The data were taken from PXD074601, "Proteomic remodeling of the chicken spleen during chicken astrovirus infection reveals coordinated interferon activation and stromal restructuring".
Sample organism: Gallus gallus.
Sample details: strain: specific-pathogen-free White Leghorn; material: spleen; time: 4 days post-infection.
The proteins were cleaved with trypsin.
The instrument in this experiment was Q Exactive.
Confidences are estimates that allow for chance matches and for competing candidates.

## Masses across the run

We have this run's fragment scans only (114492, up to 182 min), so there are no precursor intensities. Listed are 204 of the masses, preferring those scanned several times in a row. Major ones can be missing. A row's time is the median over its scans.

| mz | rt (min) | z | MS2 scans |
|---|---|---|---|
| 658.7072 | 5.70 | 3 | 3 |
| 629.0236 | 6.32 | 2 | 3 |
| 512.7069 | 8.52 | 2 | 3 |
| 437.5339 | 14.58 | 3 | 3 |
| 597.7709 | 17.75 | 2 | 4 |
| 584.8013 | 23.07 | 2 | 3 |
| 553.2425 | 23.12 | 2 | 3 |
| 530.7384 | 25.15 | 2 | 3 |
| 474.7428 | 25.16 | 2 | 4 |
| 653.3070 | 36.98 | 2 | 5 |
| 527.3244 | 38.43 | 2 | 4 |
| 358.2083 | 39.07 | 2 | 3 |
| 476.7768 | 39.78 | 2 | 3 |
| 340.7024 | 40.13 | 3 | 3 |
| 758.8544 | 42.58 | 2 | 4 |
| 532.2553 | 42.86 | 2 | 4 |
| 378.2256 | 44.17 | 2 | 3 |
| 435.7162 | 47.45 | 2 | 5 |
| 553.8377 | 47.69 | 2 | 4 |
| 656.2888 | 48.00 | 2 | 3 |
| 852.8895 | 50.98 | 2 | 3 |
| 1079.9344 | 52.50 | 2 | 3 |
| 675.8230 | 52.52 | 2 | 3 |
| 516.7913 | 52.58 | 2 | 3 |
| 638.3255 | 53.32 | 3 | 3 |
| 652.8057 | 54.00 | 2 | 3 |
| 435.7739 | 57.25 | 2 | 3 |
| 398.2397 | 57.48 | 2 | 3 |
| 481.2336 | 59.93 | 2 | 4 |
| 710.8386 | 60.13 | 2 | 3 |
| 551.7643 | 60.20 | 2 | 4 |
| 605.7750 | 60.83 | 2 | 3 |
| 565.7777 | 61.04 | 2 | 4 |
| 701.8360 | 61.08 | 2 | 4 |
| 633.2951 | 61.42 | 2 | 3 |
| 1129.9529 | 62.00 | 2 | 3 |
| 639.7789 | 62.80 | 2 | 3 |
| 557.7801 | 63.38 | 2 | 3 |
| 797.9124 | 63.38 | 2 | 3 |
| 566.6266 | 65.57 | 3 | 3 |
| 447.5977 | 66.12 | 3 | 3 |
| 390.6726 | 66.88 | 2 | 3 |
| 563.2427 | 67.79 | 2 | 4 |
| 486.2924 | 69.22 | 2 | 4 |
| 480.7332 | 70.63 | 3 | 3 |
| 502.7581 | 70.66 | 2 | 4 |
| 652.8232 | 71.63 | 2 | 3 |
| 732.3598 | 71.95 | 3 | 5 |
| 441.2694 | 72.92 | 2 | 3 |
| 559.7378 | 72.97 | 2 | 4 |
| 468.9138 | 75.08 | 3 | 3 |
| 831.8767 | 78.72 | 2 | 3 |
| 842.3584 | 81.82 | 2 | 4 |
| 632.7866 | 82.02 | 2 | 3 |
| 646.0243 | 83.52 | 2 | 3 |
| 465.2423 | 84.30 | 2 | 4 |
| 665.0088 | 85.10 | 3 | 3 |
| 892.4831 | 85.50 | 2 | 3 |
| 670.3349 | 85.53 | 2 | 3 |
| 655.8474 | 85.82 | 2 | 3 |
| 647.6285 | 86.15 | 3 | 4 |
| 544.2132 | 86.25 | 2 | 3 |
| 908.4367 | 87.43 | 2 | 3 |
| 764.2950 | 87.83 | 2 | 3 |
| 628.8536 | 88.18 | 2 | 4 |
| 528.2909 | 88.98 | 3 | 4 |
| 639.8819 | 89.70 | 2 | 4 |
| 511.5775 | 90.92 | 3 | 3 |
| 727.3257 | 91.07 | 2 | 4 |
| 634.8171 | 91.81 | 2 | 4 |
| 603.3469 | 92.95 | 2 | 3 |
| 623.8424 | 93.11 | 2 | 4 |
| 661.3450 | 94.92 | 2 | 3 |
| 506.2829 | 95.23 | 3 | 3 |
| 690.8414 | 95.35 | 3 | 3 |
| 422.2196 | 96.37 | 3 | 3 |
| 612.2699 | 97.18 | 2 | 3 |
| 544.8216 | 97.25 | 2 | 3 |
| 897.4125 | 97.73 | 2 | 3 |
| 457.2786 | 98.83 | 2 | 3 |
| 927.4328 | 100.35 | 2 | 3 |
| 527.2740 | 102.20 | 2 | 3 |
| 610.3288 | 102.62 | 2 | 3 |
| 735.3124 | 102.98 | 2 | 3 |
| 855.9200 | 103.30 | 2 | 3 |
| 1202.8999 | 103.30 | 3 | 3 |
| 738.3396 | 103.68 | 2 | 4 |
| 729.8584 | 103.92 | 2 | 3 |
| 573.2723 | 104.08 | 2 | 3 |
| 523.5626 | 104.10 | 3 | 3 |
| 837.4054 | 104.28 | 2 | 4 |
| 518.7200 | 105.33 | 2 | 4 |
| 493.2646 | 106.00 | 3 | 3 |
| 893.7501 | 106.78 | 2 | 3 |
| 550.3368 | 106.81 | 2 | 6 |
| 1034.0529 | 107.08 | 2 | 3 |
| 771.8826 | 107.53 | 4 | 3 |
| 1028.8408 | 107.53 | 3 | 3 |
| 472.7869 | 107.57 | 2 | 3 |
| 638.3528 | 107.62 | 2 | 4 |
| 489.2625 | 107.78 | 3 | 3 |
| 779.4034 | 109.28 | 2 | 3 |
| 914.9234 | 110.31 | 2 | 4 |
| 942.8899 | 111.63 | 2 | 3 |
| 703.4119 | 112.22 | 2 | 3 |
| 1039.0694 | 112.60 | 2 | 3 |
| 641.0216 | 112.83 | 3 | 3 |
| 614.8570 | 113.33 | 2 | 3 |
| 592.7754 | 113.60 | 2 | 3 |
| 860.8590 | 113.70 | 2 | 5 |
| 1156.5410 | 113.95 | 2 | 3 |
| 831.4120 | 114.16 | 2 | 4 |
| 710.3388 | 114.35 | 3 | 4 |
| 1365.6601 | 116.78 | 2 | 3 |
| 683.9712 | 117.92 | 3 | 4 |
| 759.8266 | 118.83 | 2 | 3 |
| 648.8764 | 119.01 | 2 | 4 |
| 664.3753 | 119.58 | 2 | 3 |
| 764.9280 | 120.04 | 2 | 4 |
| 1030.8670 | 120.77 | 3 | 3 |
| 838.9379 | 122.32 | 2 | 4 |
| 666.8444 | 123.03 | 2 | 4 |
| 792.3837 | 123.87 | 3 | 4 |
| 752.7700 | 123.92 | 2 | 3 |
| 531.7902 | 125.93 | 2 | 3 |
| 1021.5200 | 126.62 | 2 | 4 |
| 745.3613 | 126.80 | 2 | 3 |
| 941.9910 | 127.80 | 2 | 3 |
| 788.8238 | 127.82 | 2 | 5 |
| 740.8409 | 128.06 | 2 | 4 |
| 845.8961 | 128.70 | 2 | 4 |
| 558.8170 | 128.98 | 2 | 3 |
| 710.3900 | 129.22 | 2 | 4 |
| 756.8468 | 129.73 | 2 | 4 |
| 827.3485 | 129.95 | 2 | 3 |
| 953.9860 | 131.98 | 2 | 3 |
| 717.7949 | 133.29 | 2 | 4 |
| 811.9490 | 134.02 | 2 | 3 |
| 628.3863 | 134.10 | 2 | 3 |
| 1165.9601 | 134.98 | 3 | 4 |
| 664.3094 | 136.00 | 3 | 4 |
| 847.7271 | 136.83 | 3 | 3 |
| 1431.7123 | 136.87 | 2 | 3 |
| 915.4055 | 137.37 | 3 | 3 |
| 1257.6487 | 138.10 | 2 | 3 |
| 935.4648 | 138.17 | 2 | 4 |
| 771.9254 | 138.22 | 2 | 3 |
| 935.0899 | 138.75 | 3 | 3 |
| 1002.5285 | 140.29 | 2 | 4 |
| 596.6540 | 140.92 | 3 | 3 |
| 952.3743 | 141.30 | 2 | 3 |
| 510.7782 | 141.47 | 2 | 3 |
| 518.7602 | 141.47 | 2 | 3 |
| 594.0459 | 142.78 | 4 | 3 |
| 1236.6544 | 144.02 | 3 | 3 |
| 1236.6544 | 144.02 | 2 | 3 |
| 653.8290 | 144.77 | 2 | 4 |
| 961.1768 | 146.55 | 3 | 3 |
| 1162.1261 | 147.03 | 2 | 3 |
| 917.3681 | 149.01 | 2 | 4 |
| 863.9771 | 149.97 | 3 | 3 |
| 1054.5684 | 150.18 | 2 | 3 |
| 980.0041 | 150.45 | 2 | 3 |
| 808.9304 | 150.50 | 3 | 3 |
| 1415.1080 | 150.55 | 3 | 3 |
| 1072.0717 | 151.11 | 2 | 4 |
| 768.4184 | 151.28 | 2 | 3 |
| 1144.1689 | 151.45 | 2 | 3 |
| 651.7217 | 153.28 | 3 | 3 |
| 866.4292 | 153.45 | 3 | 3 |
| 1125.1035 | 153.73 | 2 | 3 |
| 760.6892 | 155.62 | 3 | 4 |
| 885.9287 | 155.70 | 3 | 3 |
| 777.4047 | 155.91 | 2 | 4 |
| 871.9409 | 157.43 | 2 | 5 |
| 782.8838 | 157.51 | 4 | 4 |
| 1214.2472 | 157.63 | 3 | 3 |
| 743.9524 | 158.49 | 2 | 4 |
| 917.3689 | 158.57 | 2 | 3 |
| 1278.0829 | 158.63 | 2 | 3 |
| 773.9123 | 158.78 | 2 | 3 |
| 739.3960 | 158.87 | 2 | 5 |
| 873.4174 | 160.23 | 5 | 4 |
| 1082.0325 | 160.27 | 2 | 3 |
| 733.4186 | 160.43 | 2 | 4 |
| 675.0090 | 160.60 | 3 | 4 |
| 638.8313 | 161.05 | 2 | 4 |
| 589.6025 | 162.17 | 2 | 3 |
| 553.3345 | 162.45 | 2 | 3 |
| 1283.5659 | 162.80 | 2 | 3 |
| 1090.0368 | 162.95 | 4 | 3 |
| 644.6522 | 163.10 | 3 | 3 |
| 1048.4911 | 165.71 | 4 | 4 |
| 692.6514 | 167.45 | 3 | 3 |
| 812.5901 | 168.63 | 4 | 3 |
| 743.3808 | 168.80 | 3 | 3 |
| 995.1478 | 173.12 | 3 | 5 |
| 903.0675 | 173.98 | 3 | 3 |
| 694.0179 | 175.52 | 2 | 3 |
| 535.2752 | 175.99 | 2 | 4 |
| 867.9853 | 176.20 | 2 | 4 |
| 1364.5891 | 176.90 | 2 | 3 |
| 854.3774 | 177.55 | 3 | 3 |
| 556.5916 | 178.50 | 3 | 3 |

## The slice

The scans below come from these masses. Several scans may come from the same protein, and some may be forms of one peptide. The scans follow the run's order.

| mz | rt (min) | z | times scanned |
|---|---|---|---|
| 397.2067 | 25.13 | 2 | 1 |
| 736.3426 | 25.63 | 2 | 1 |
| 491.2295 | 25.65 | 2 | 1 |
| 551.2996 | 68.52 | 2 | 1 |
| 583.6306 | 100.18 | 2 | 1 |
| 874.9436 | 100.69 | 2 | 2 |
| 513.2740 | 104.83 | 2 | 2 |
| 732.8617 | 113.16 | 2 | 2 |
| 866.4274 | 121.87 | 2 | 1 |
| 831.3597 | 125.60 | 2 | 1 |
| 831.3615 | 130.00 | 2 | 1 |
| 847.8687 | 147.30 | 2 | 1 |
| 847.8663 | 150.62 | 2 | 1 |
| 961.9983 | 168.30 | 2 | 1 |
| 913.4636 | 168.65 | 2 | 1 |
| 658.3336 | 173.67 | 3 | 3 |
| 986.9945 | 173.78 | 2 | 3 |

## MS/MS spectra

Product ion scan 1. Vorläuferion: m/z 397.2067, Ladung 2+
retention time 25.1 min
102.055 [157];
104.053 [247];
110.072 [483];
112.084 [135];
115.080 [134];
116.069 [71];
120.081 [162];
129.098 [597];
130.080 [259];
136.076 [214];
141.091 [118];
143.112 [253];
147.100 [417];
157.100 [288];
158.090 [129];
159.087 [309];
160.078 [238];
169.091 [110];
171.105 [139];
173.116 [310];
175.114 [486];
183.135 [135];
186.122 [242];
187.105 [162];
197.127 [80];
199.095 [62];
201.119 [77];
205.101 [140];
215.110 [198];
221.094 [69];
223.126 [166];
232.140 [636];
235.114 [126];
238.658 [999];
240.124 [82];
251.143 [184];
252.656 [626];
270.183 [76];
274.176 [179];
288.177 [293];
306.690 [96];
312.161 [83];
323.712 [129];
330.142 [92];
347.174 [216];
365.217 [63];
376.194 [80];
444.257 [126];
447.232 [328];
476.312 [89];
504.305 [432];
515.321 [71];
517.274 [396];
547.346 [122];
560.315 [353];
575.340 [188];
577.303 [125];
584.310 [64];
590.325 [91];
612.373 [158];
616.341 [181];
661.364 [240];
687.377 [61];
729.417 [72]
Ion assignments: -
Peptide candidates: unidentified

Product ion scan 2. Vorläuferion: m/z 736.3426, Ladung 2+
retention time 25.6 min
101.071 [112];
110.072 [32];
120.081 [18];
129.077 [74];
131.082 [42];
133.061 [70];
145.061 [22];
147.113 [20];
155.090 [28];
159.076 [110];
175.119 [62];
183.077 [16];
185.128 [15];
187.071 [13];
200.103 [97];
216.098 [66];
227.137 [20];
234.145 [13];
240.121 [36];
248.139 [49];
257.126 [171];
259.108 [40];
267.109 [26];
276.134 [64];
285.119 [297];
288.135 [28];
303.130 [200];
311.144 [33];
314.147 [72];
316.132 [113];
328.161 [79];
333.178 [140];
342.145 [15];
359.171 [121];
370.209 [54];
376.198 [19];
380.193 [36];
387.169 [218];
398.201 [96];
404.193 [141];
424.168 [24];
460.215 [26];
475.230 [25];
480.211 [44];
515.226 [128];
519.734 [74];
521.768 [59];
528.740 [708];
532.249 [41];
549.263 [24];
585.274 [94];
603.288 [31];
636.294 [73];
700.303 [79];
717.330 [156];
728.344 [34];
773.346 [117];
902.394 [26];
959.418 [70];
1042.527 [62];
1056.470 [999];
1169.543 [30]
Ion assignments: {"y10+": 1056.470, "y10++": 528.740, "b4-H2O+": 285.119, "b4+": 303.130, "y7+": 773.346, "b2+": 159.076, "b5-H2O+": 398.201, "y11++": 585.274, "y10-H2O++": 519.734, "y6+": 636.294, "y9+": 959.418, "b3+": 216.098, "y1+": 175.119, "y9++": 480.211, "a2+": 131.082, "immonium H": 110.072, "y11+": 1169.543, "y8+": 902.394, "internal EH": 267.109, "y5+": 549.263, "internal GS": 145.061, "internal GE": 187.071}
Peptide candidates:
#1 SAGSIPGEHSTDSAR (0.99)
Protein: Transcription factor p65 (RELA, P98152)

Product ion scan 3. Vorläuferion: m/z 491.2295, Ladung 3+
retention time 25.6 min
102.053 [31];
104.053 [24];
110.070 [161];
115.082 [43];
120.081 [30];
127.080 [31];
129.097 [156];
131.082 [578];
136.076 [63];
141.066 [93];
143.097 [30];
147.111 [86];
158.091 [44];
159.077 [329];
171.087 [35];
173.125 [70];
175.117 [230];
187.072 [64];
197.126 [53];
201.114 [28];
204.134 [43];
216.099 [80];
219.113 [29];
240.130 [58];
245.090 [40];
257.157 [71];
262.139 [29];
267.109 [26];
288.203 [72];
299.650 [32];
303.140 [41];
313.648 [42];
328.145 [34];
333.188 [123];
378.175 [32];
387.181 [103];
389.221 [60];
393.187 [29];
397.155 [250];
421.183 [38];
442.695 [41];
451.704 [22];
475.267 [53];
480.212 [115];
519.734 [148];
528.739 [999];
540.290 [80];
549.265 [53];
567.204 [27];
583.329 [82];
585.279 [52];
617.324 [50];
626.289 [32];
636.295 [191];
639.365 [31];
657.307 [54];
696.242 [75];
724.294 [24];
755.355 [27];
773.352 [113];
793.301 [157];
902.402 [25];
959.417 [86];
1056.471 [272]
Same neutral mass as scan 2, in a different charge state and at about the same time. The peaks in common include scan 2's y6+, y7+, y8+, y9+, y9++, y10+, y10++ and y11++.
Ion assignments: {"y10++": 528.739, "a2+": 131.082, "b2+": 159.077, "y10+": 1056.471, "y1+": 175.117, "y6+": 636.295, "immonium H": 110.070, "y10-H2O++": 519.734, "y3+": 333.188, "y9++": 480.212, "y7+": 773.352, "y7++": 387.181, "b2-H2O+": 141.066, "y9+": 959.417, "b3+": 216.099, "internal GE": 187.072, "y13++": 657.307, "y5+": 549.265, "y11++": 585.279, "y1-NH3+": 158.091, "y8-H2O++": 442.695, "internal PGEH": 421.183, "y7-H2O++": 378.175, "internal EH": 267.109, "y8+": 902.402, "y8++": 451.704}
Peptide candidates:
#1 SAGSIPGEHSTDSAR (0.99)
Protein: Transcription factor p65 (RELA, P98152)

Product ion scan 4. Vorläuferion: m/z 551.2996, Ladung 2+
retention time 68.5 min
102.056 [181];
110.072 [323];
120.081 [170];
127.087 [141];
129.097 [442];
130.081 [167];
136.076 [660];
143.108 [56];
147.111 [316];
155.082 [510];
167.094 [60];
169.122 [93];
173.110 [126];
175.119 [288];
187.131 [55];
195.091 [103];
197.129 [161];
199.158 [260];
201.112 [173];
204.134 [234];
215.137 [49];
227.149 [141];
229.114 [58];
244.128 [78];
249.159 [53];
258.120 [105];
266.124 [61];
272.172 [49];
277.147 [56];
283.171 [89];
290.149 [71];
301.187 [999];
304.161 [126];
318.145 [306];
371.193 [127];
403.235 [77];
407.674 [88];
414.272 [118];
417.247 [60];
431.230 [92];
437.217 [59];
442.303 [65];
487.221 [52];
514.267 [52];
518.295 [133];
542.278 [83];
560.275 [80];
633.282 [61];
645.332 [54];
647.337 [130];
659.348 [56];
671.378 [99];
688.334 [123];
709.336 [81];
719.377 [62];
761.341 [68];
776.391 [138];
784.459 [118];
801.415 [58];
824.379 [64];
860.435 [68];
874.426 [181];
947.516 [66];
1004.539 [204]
Ion assignments: {"y3+": 301.187, "immonium Y": 136.076, "b2+": 155.082, "y1+": 147.111, "b3+": 318.145, "y2+": 204.134, "y9+": 1004.539, "immonium E": 102.056, "a2+": 127.087, "internal LEQ": 371.193, "b6+": 688.334, "y7+": 784.459, "y4+": 414.272, "y6+": 671.378, "b4+": 431.230, "b5+": 560.275, "a4+": 403.235, "a3+": 290.149, "y8+": 947.516, "b7+": 801.415}
Peptide candidates:
#1 PGYLEQLPGK (0.99)
Protein: glutathione transferase (LOC107050492, A0A8V1AI83)

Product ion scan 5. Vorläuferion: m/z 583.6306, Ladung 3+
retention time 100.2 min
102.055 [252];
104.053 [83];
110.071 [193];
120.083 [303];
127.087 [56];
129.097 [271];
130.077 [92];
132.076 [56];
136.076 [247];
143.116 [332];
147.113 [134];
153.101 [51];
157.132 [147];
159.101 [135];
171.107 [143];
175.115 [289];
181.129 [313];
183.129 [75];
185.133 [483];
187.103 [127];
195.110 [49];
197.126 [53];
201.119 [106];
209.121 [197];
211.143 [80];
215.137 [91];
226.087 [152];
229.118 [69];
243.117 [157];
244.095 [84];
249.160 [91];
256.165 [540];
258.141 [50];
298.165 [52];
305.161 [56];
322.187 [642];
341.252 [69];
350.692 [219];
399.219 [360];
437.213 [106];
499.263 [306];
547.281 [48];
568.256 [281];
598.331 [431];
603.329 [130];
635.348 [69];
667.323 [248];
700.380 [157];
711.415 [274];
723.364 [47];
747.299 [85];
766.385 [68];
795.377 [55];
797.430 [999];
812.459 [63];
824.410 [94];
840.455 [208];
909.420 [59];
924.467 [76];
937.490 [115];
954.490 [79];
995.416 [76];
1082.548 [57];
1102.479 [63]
Ion assignments: {"y2+": 322.187, "b5+": 598.331, "b4+": 499.263, "immonium F": 120.083, "y4+": 568.256, "b6+": 711.415, "immonium E": 102.055, "y5+": 667.323, "b7+": 840.455, "y3+": 437.213, "immonium M": 104.053, "b8+": 954.490, "a7+": 812.459, "y7+": 909.420, "b9+": 1082.548, "y2-NH3+": 305.161, "y6+": 795.377}
Peptide candidates:
#1 QRVDVLENQVMDFR (0.99)
Protein: glutathione transferase (LOC107050492, A0A8V1AI83)

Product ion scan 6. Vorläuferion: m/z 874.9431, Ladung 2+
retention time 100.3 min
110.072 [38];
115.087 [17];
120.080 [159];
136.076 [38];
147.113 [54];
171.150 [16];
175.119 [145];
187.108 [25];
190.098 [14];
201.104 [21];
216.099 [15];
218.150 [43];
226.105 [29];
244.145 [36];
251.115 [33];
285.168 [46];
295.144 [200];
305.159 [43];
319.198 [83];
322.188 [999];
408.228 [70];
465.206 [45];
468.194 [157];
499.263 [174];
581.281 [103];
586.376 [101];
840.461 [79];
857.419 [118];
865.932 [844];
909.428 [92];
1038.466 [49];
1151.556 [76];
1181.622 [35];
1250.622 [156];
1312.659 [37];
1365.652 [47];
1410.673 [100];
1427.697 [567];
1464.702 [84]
The same neutral mass as scan 5, at another charge and at about the same time. The peaks in common include that scan's b4+, b7+, y2+ and y7+.
Ion assignments: {"y2+": 322.188, "prec-H2O++": 865.932, "b12+": 1427.697, "b4+": 499.263, "immonium F": 120.080, "y10+": 1250.622, "y1+": 175.119, "b12-NH3+": 1410.673, "y7+": 909.428, "y12+": 1464.702, "b7+": 840.461, "y9+": 1151.556, "y8+": 1038.466, "y11+": 1365.652, "b2+": 285.168, "y2-NH3+": 305.159, "b11+": 1312.659, "b10+": 1181.622}
Peptide candidates:
#1 QRVDVLENQVMDFR (0.99)
Protein: glutathione transferase (LOC107050492, A0A8V1AI83)

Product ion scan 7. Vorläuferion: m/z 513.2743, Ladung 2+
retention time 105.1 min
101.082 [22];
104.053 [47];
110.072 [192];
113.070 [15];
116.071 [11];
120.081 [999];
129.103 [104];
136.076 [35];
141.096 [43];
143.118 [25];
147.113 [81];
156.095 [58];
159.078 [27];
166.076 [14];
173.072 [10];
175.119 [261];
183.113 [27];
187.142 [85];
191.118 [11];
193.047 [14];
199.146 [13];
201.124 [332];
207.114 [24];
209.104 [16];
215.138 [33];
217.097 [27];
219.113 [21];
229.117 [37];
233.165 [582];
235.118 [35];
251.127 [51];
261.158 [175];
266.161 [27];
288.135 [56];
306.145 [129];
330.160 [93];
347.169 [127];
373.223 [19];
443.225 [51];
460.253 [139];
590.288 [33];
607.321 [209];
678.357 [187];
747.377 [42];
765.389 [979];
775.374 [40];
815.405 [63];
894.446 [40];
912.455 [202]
Ion assignments: {"immonium F": 120.081, "y7+": 765.389, "a2+": 233.165, "y1+": 175.119, "y5+": 607.321, "y8+": 912.455, "y6+": 678.357, "b2+": 261.158, "y4+": 460.253, "internal FSA": 306.145, "y3+": 347.169, "internal FSA-H2O": 288.135, "y4-NH3+": 443.225, "y7-H2O+": 747.377, "y8-H2O+": 894.446, "y5-NH3+": 590.288, "internal SA": 159.078, "internal AF": 219.113, "internal AF-CO": 191.118}
Peptide candidates:
#1 LFSAFLGDR (0.99)
Protein: glutathione transferase (LOC107050492, A0A8V1AI83)

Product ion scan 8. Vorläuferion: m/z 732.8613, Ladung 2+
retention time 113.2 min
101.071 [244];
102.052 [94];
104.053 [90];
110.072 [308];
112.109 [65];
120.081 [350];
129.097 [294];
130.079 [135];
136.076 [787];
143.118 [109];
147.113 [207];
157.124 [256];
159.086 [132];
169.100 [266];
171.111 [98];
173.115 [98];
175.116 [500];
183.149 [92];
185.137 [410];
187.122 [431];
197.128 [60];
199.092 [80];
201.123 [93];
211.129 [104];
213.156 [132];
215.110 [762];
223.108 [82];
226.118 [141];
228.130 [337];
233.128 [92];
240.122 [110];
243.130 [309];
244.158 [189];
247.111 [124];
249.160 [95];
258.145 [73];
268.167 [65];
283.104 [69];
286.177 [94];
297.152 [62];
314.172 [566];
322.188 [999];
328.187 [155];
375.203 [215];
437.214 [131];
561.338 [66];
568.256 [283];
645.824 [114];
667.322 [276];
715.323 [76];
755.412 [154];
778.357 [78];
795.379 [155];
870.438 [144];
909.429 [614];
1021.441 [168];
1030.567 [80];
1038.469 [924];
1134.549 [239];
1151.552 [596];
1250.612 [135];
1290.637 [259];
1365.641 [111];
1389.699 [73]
Relative to scan 5, this peptide measures about 284.16 Da lighter. Shared peaks include scan 5's y2+, y3+, y4+, y5+, y6+ and y7+. Shifted by that mass: that scan's b5+ to 314.172 (b3+ here).
Ion assignments: {"y2+": 322.188, "y8+": 1038.469, "y7+": 909.429, "y9+": 1151.552, "b3+": 314.172, "y1+": 175.116, "immonium F": 120.081, "y4+": 568.256, "y5+": 667.322, "immonium Q": 101.071, "y8-NH3+": 1021.441, "y6+": 795.379, "internal DVL": 328.187, "y10+": 1250.612, "y3+": 437.214, "y11+": 1365.641, "a3+": 286.177, "immonium M": 104.053, "y6-NH3+": 778.357}
Peptide candidates:
#1 VDVLENQVMDFR (0.99)
Protein: glutathione transferase (LOC107050492, A0A8V1AI83)

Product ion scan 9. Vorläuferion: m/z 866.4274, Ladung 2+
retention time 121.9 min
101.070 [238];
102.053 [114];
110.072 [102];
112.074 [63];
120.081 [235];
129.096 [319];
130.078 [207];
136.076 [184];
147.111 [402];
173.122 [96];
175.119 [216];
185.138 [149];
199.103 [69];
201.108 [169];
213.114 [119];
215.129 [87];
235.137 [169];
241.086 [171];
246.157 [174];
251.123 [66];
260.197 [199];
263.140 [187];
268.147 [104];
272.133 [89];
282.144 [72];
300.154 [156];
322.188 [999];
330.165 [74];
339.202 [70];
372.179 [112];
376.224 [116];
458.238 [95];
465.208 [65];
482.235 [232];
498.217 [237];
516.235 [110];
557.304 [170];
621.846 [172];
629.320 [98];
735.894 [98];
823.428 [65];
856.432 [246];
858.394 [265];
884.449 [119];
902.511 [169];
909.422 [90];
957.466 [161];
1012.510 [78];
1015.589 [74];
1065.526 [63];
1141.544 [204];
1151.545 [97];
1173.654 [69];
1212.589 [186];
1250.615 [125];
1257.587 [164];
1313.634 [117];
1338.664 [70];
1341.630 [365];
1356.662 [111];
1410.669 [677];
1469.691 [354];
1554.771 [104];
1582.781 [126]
Compared with scan 5, this peptide measures about 17.03 Da lighter. The peaks in common include scan 5's y2+ and y7+. Moved by the same mass: that scan's b4+ to 482.235, b7+ to 823.428, b9+ to 1065.526.
Ion assignments: {"y2+": 322.188, "b12+": 1410.669, "immonium Q": 101.070, "immonium F": 120.081, "b4+": 482.235, "y1+": 175.119, "y10+": 1250.615, "y9+": 1151.545, "y7+": 909.422, "b7+": 823.428, "b4-NH3+": 465.208, "b9+": 1065.526}
Peptide candidates:
#1 [-17.0265]-QRVDVLENQVMDFR (0.90)
Protein: glutathione transferase (LOC107050492, A0A8V1AI83)

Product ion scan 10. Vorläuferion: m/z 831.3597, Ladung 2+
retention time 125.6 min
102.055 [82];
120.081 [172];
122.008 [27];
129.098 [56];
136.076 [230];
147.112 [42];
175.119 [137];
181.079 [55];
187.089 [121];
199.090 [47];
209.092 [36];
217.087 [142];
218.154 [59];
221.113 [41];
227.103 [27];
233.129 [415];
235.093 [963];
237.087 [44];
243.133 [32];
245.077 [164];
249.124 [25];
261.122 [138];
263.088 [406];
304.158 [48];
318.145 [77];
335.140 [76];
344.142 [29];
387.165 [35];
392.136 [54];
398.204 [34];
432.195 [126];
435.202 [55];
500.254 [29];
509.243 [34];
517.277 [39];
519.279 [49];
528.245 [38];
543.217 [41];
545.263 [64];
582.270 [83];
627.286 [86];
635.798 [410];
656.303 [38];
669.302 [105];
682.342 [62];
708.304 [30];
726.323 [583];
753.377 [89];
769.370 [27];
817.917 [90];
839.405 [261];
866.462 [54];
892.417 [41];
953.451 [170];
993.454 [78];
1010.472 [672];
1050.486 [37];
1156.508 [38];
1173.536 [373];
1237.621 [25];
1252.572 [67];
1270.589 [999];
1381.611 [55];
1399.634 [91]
Ion assignments: {"y11+": 1270.589, "a2+": 235.093, "y9+": 1010.472, "y6+": 726.323, "internal PY-CO": 233.129, "y11++": 635.798, "b2+": 263.088, "y10+": 1173.536, "y7+": 839.405, "immonium Y": 136.076, "immonium F": 120.081, "y8+": 953.451, "b2-H2O+": 245.077, "internal PY": 261.122, "y1+": 175.119, "y5+": 669.302, "y12+": 1399.634, "y11-NH3++": 627.286, "y4+": 582.270, "immonium E": 102.055, "y9-NH3+": 993.454, "internal PYG": 318.145, "y11-H2O+": 1252.572, "y12-H2O+": 1381.611, "y3+": 435.202, "y2+": 304.158, "y10-NH3+": 1156.508, "internal EP-H2O": 209.092, "internal LE": 243.133, "internal EP": 227.103, "a1+": 122.008}
Peptide candidates:
#1 C[+45.9877]LEPYGNLGSFMER (0.99)
Protein: glutathione transferase (LOC107050492, A0A8V1AI83)

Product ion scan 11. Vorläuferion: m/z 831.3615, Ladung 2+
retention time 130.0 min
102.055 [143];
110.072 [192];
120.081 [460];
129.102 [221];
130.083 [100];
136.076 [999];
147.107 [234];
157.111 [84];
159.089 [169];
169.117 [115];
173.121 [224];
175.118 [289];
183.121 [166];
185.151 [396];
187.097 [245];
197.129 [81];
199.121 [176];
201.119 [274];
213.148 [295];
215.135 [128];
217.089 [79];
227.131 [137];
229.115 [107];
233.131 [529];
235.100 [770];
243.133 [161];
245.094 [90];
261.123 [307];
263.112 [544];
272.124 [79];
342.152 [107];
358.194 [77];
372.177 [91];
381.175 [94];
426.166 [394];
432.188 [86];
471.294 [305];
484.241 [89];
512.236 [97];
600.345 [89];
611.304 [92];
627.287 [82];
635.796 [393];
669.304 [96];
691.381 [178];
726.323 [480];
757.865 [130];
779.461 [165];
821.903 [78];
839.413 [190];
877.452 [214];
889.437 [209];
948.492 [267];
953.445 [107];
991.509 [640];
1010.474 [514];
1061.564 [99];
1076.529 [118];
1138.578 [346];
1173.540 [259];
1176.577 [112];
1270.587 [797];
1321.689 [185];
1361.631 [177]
Same precursor as scan 10, but 4 min later. Recurring here: that scan's y5+, y6+, y7+, y8+, y9+, y10+, y11+ and y11++.
Ion assignments: {"immonium Y": 136.076, "y11+": 1270.587, "y9+": 1010.474, "y6+": 726.323, "immonium F": 120.081, "y11++": 635.796, "y1+": 175.118, "y10+": 1173.540, "y7+": 839.413, "immonium E": 102.055, "y8+": 953.445, "y5+": 669.304, "internal PYGN": 432.188, "y11-NH3++": 627.287}
Peptide candidates:
#1 C[+45.9877]LEPYGNLGSFMER (0.99)
Protein: glutathione transferase (LOC107050492, A0A8V1AI83)
Probably mixed in: IVEPYIAWGYPNLK/2 at m/z 831.95, with y4+ 471.294, y6+ 691.381, y7+ 877.452, y8+ 948.492, y11+ 1321.689

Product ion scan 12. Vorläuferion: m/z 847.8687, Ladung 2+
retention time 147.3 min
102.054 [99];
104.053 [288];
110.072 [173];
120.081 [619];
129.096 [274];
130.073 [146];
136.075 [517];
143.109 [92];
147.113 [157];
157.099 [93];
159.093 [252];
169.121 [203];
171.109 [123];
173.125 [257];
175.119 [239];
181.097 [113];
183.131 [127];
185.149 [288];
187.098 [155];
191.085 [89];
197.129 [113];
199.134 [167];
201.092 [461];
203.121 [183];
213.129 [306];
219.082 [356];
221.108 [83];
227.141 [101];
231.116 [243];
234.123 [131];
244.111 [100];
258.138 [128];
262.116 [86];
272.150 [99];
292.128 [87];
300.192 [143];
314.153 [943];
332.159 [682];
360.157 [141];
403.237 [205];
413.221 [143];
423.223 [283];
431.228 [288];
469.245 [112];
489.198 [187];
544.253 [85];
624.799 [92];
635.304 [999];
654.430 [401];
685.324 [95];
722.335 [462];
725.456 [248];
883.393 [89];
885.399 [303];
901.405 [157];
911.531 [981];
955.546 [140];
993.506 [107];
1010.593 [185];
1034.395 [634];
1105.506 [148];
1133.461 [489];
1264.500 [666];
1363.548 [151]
Ion assignments: {"y5+": 635.304, "b3-H2O+": 314.153, "b3+": 332.159, "y10+": 1264.500, "y8+": 1034.395, "immonium F": 120.081, "immonium Y": 136.075, "y9+": 1133.461, "y6+": 722.335, "b2+": 219.082, "y7+": 885.399, "immonium M": 104.053, "b4+": 431.228, "y3+": 423.223, "internal VM": 231.116, "a4+": 403.237, "internal PDFE": 489.198, "internal VM-CO": 203.121, "y1+": 147.113, "b4-H2O+": 413.221, "internal SLV": 300.192, "internal PDF": 360.157, "immonium E": 102.054, "a2+": 191.085}
Peptide candidates:
#1 MSLVMVC[+45.9877]YSPDFEK (0.99)
Protein: glutathione transferase (LOC107050492, A0A8V1AI83)
Probably mixed in: TFGHELSEFGLDNSVGEAPVVAIR/3 at m/z 848.76, with y1+ 175.119, y6+ 654.430, b8+ 901.405, y9+ 911.531, y10+ 1010.593

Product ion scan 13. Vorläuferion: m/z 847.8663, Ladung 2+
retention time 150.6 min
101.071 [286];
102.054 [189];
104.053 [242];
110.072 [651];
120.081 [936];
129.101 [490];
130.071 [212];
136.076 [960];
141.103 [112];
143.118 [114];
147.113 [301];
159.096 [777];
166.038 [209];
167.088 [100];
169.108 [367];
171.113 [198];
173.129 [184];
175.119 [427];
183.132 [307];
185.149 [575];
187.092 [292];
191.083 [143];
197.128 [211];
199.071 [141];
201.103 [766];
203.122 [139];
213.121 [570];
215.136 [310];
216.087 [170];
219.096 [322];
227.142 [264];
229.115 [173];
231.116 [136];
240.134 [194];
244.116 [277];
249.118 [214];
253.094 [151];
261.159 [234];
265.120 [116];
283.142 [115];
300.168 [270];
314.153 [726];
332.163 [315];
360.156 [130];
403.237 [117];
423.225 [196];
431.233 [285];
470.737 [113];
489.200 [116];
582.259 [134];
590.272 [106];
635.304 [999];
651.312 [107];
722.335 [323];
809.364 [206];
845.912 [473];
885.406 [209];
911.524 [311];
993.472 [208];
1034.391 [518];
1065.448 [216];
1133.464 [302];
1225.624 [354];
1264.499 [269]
The same precursor as scan 12, but 3 min later. Shared peaks include scan 12's y1+, y3+, y5+, y6+, y7+, y8+, y9+ and y10+.
Ion assignments: {"y5+": 635.304, "immonium Y": 136.076, "immonium F": 120.081, "b3-H2O+": 314.153, "y8+": 1034.391, "y1-H2O+": 129.101, "y6+": 722.335, "b3+": 332.163, "y9+": 1133.464, "y1+": 147.113, "b4+": 431.233, "y10+": 1264.499, "immonium M": 104.053, "y7+": 885.406, "y3+": 423.225, "immonium E": 102.054, "a2+": 191.083, "internal PDF": 360.156, "a4+": 403.237, "internal PDFE": 489.200}
Peptide candidates:
#1 MSLVMVC[+45.9877]YSPDFEK (0.99)
Protein: glutathione transferase (LOC107050492, A0A8V1AI83)

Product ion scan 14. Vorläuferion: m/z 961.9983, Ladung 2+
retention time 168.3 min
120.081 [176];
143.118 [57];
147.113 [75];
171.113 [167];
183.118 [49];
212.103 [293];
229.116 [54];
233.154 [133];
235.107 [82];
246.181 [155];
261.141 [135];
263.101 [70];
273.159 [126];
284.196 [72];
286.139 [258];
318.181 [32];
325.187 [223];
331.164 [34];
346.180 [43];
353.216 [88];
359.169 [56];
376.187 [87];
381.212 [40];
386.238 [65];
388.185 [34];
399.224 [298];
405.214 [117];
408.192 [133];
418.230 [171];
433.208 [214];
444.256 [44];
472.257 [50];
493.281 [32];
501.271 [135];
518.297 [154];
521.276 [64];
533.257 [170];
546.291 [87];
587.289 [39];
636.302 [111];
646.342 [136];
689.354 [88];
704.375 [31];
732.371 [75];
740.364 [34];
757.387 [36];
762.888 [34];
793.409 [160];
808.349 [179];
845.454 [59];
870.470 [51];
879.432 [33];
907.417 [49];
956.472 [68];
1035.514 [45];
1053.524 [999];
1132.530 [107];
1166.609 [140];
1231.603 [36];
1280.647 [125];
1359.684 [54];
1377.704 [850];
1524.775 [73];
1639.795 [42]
Ion assignments: {"y9+": 1053.524, "y12+": 1377.704, "b4+": 399.224, "internal PN": 212.103, "internal GLD": 286.139, "internal PNL": 325.187, "internal GLDF": 433.208, "immonium F": 120.081, "y4+": 418.230, "y5+": 533.257, "b2+": 171.113, "y7+": 793.409, "y2+": 246.181, "a5+": 518.297, "y10+": 1166.609, "y6+": 646.342, "internal PYF": 408.192, "y11+": 1280.647, "internal PYFID": 636.302, "y12++": 689.354, "b5+": 546.291, "internal LDF": 376.187, "internal DF-CO": 235.107, "internal PNLPYF": 732.371, "y1+": 147.113, "y13+": 1524.775, "b3+": 284.196, "internal DF": 263.101, "y8+": 956.472, "internal LPYF": 521.276, "a2+": 143.118, "internal FPN": 359.169, "y12-H2O+": 1359.684, "b8+": 870.470, "internal FPNL": 472.257, "y9-H2O+": 1035.514, "y14+": 1639.795, "b4-H2O+": 381.212, "b7+": 757.387, "b7-NH3+": 740.364, "y13++": 762.888}
Peptide candidates:
#1 LGLDFPNLPYFIDGDVK (0.99)
Protein: glutathione transferase (LOC107050492, A0A8V1AI83)

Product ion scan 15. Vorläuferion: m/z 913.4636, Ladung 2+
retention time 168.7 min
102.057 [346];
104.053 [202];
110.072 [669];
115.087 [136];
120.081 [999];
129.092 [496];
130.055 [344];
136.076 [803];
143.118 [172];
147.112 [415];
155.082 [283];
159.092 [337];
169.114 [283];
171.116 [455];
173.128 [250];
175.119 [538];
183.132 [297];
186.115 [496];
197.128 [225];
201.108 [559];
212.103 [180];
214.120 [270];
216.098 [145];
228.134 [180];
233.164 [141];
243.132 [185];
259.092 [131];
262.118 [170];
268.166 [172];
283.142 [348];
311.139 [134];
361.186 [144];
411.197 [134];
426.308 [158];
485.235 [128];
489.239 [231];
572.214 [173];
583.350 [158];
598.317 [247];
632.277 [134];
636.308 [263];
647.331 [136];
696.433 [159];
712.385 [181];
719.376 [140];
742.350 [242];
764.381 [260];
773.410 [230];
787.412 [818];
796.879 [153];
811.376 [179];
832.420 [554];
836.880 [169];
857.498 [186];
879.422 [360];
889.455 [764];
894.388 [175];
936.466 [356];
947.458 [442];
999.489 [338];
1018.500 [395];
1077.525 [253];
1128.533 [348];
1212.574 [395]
Ion assignments: -
Peptide candidates: no reliable match

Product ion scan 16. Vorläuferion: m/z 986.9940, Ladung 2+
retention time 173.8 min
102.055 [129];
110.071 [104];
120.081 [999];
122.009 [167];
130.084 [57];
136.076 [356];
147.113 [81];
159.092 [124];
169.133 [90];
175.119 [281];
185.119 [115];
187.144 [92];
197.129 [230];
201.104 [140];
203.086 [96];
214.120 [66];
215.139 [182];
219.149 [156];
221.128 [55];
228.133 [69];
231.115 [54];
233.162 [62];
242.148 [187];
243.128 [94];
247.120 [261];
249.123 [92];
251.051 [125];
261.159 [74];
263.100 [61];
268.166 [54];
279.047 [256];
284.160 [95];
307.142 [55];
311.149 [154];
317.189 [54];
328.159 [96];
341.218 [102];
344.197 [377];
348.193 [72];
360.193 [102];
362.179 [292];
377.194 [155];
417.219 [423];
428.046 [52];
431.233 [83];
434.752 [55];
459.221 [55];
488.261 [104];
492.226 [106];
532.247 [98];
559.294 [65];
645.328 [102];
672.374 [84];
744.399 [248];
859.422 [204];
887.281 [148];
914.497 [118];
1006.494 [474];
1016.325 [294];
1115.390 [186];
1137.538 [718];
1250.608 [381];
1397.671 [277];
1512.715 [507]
Ion assignments: {"immonium F": 120.081, "y9+": 1137.538, "y12+": 1512.715, "y8+": 1006.494, "y3+": 417.219, "y10+": 1250.608, "b3-H2O+": 344.197, "y1+": 175.119, "y11+": 1397.671, "y6+": 744.399, "b2-H2O+": 197.129, "y7+": 859.422, "b2+": 215.139, "y5+": 645.328, "y4+": 532.247, "a2+": 187.144, "internal TF": 249.123, "internal FL": 261.159, "internal TFV": 348.193, "internal FL-CO": 233.162, "internal TF-CO": 221.128}
Peptide candidates:
#1 LTFVDFLMFDVLDQNR (0.99)
Protein: glutathione transferase (LOC107050492, A0A8V1AI83)

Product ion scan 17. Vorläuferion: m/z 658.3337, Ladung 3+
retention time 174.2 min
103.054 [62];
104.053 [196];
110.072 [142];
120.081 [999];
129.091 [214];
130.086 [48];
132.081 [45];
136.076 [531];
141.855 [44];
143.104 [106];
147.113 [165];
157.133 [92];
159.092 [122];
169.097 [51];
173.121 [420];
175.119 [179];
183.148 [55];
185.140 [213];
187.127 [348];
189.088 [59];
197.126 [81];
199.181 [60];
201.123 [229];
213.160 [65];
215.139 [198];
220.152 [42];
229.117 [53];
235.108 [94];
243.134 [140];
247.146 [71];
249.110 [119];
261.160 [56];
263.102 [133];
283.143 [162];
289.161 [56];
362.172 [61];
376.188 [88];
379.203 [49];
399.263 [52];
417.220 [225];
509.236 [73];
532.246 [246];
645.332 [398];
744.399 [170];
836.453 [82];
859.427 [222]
The same neutral mass as scan 16, at another charge and at about the same time. The peaks in common include scan 16's b2+, y1+, y3+, y4+, y5+, y6+ and y7+.
Ion assignments: {"immonium F": 120.081, "y5+": 645.332, "y4+": 532.246, "internal LD-CO": 201.123, "y3+": 417.220, "y7+": 859.427, "b2+": 215.139, "immonium M": 104.053, "y1+": 175.119, "y6+": 744.399, "internal DF": 263.102, "internal DF-CO": 235.108, "internal DFL": 376.188, "b7+": 836.453, "b2-H2O+": 197.126, "internal FVDF": 509.236, "internal FV": 247.146, "internal VL": 213.160, "internal FVD": 362.172, "y2+": 289.161, "internal FL": 261.160, "internal LD": 229.117}
Peptide candidates:
#1 LTFVDFLMFDVLDQNR (0.99)
Protein: glutathione transferase (LOC107050492, A0A8V1AI83)

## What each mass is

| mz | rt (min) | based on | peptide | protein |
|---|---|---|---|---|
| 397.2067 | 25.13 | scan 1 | unlabelled | - |
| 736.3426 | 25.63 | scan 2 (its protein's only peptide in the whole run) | SAGSIPGEHSTDSAR | RELA (rests on one peptide) |
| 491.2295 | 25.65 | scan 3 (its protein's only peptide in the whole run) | SAGSIPGEHSTDSAR | RELA (rests on one peptide) |
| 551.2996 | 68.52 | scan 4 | PGYLEQLPGK | glutathione transferase (A0A8V1AI83) |
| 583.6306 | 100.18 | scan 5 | QRVDVLENQVMDFR | glutathione transferase (A0A8V1AI83) |
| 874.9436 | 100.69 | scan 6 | QRVDVLENQVMDFR | glutathione transferase (A0A8V1AI83) |
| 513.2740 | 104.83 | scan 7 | LFSAFLGDR | glutathione transferase (A0A8V1AI83) |
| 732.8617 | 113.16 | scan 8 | VDVLENQVMDFR | glutathione transferase (A0A8V1AI83) |
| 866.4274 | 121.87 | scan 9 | [-17.0265]-QRVDVLENQVMDFR | glutathione transferase (A0A8V1AI83) |
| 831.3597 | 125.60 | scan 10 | C[+45.9877]LEPYGNLGSFMER | glutathione transferase (A0A8V1AI83) |
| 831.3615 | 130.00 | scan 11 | C[+45.9877]LEPYGNLGSFMER | glutathione transferase (A0A8V1AI83) |
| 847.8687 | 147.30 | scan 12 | MSLVMVC[+45.9877]YSPDFEK | glutathione transferase (A0A8V1AI83) |
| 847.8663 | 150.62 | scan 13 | MSLVMVC[+45.9877]YSPDFEK | glutathione transferase (A0A8V1AI83) |
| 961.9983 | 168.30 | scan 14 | LGLDFPNLPYFIDGDVK | glutathione transferase (A0A8V1AI83) |
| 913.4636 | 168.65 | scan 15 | unlabelled | - |
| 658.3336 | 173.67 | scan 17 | LTFVDFLMFDVLDQNR | glutathione transferase (A0A8V1AI83) |
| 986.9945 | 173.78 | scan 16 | LTFVDFLMFDVLDQNR | glutathione transferase (A0A8V1AI83) |

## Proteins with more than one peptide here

- Scans 4, 5, 6, 7, 8, 9, 10, 11, 12, 13, 14, 16 and 17: 8 peptides of glutathione transferase (LOC107050492, A0A8V1AI83). These scans cover residues 76-92, 152-179, 182-191, 194-202, 210-225 and 231-244 of its 277 residues.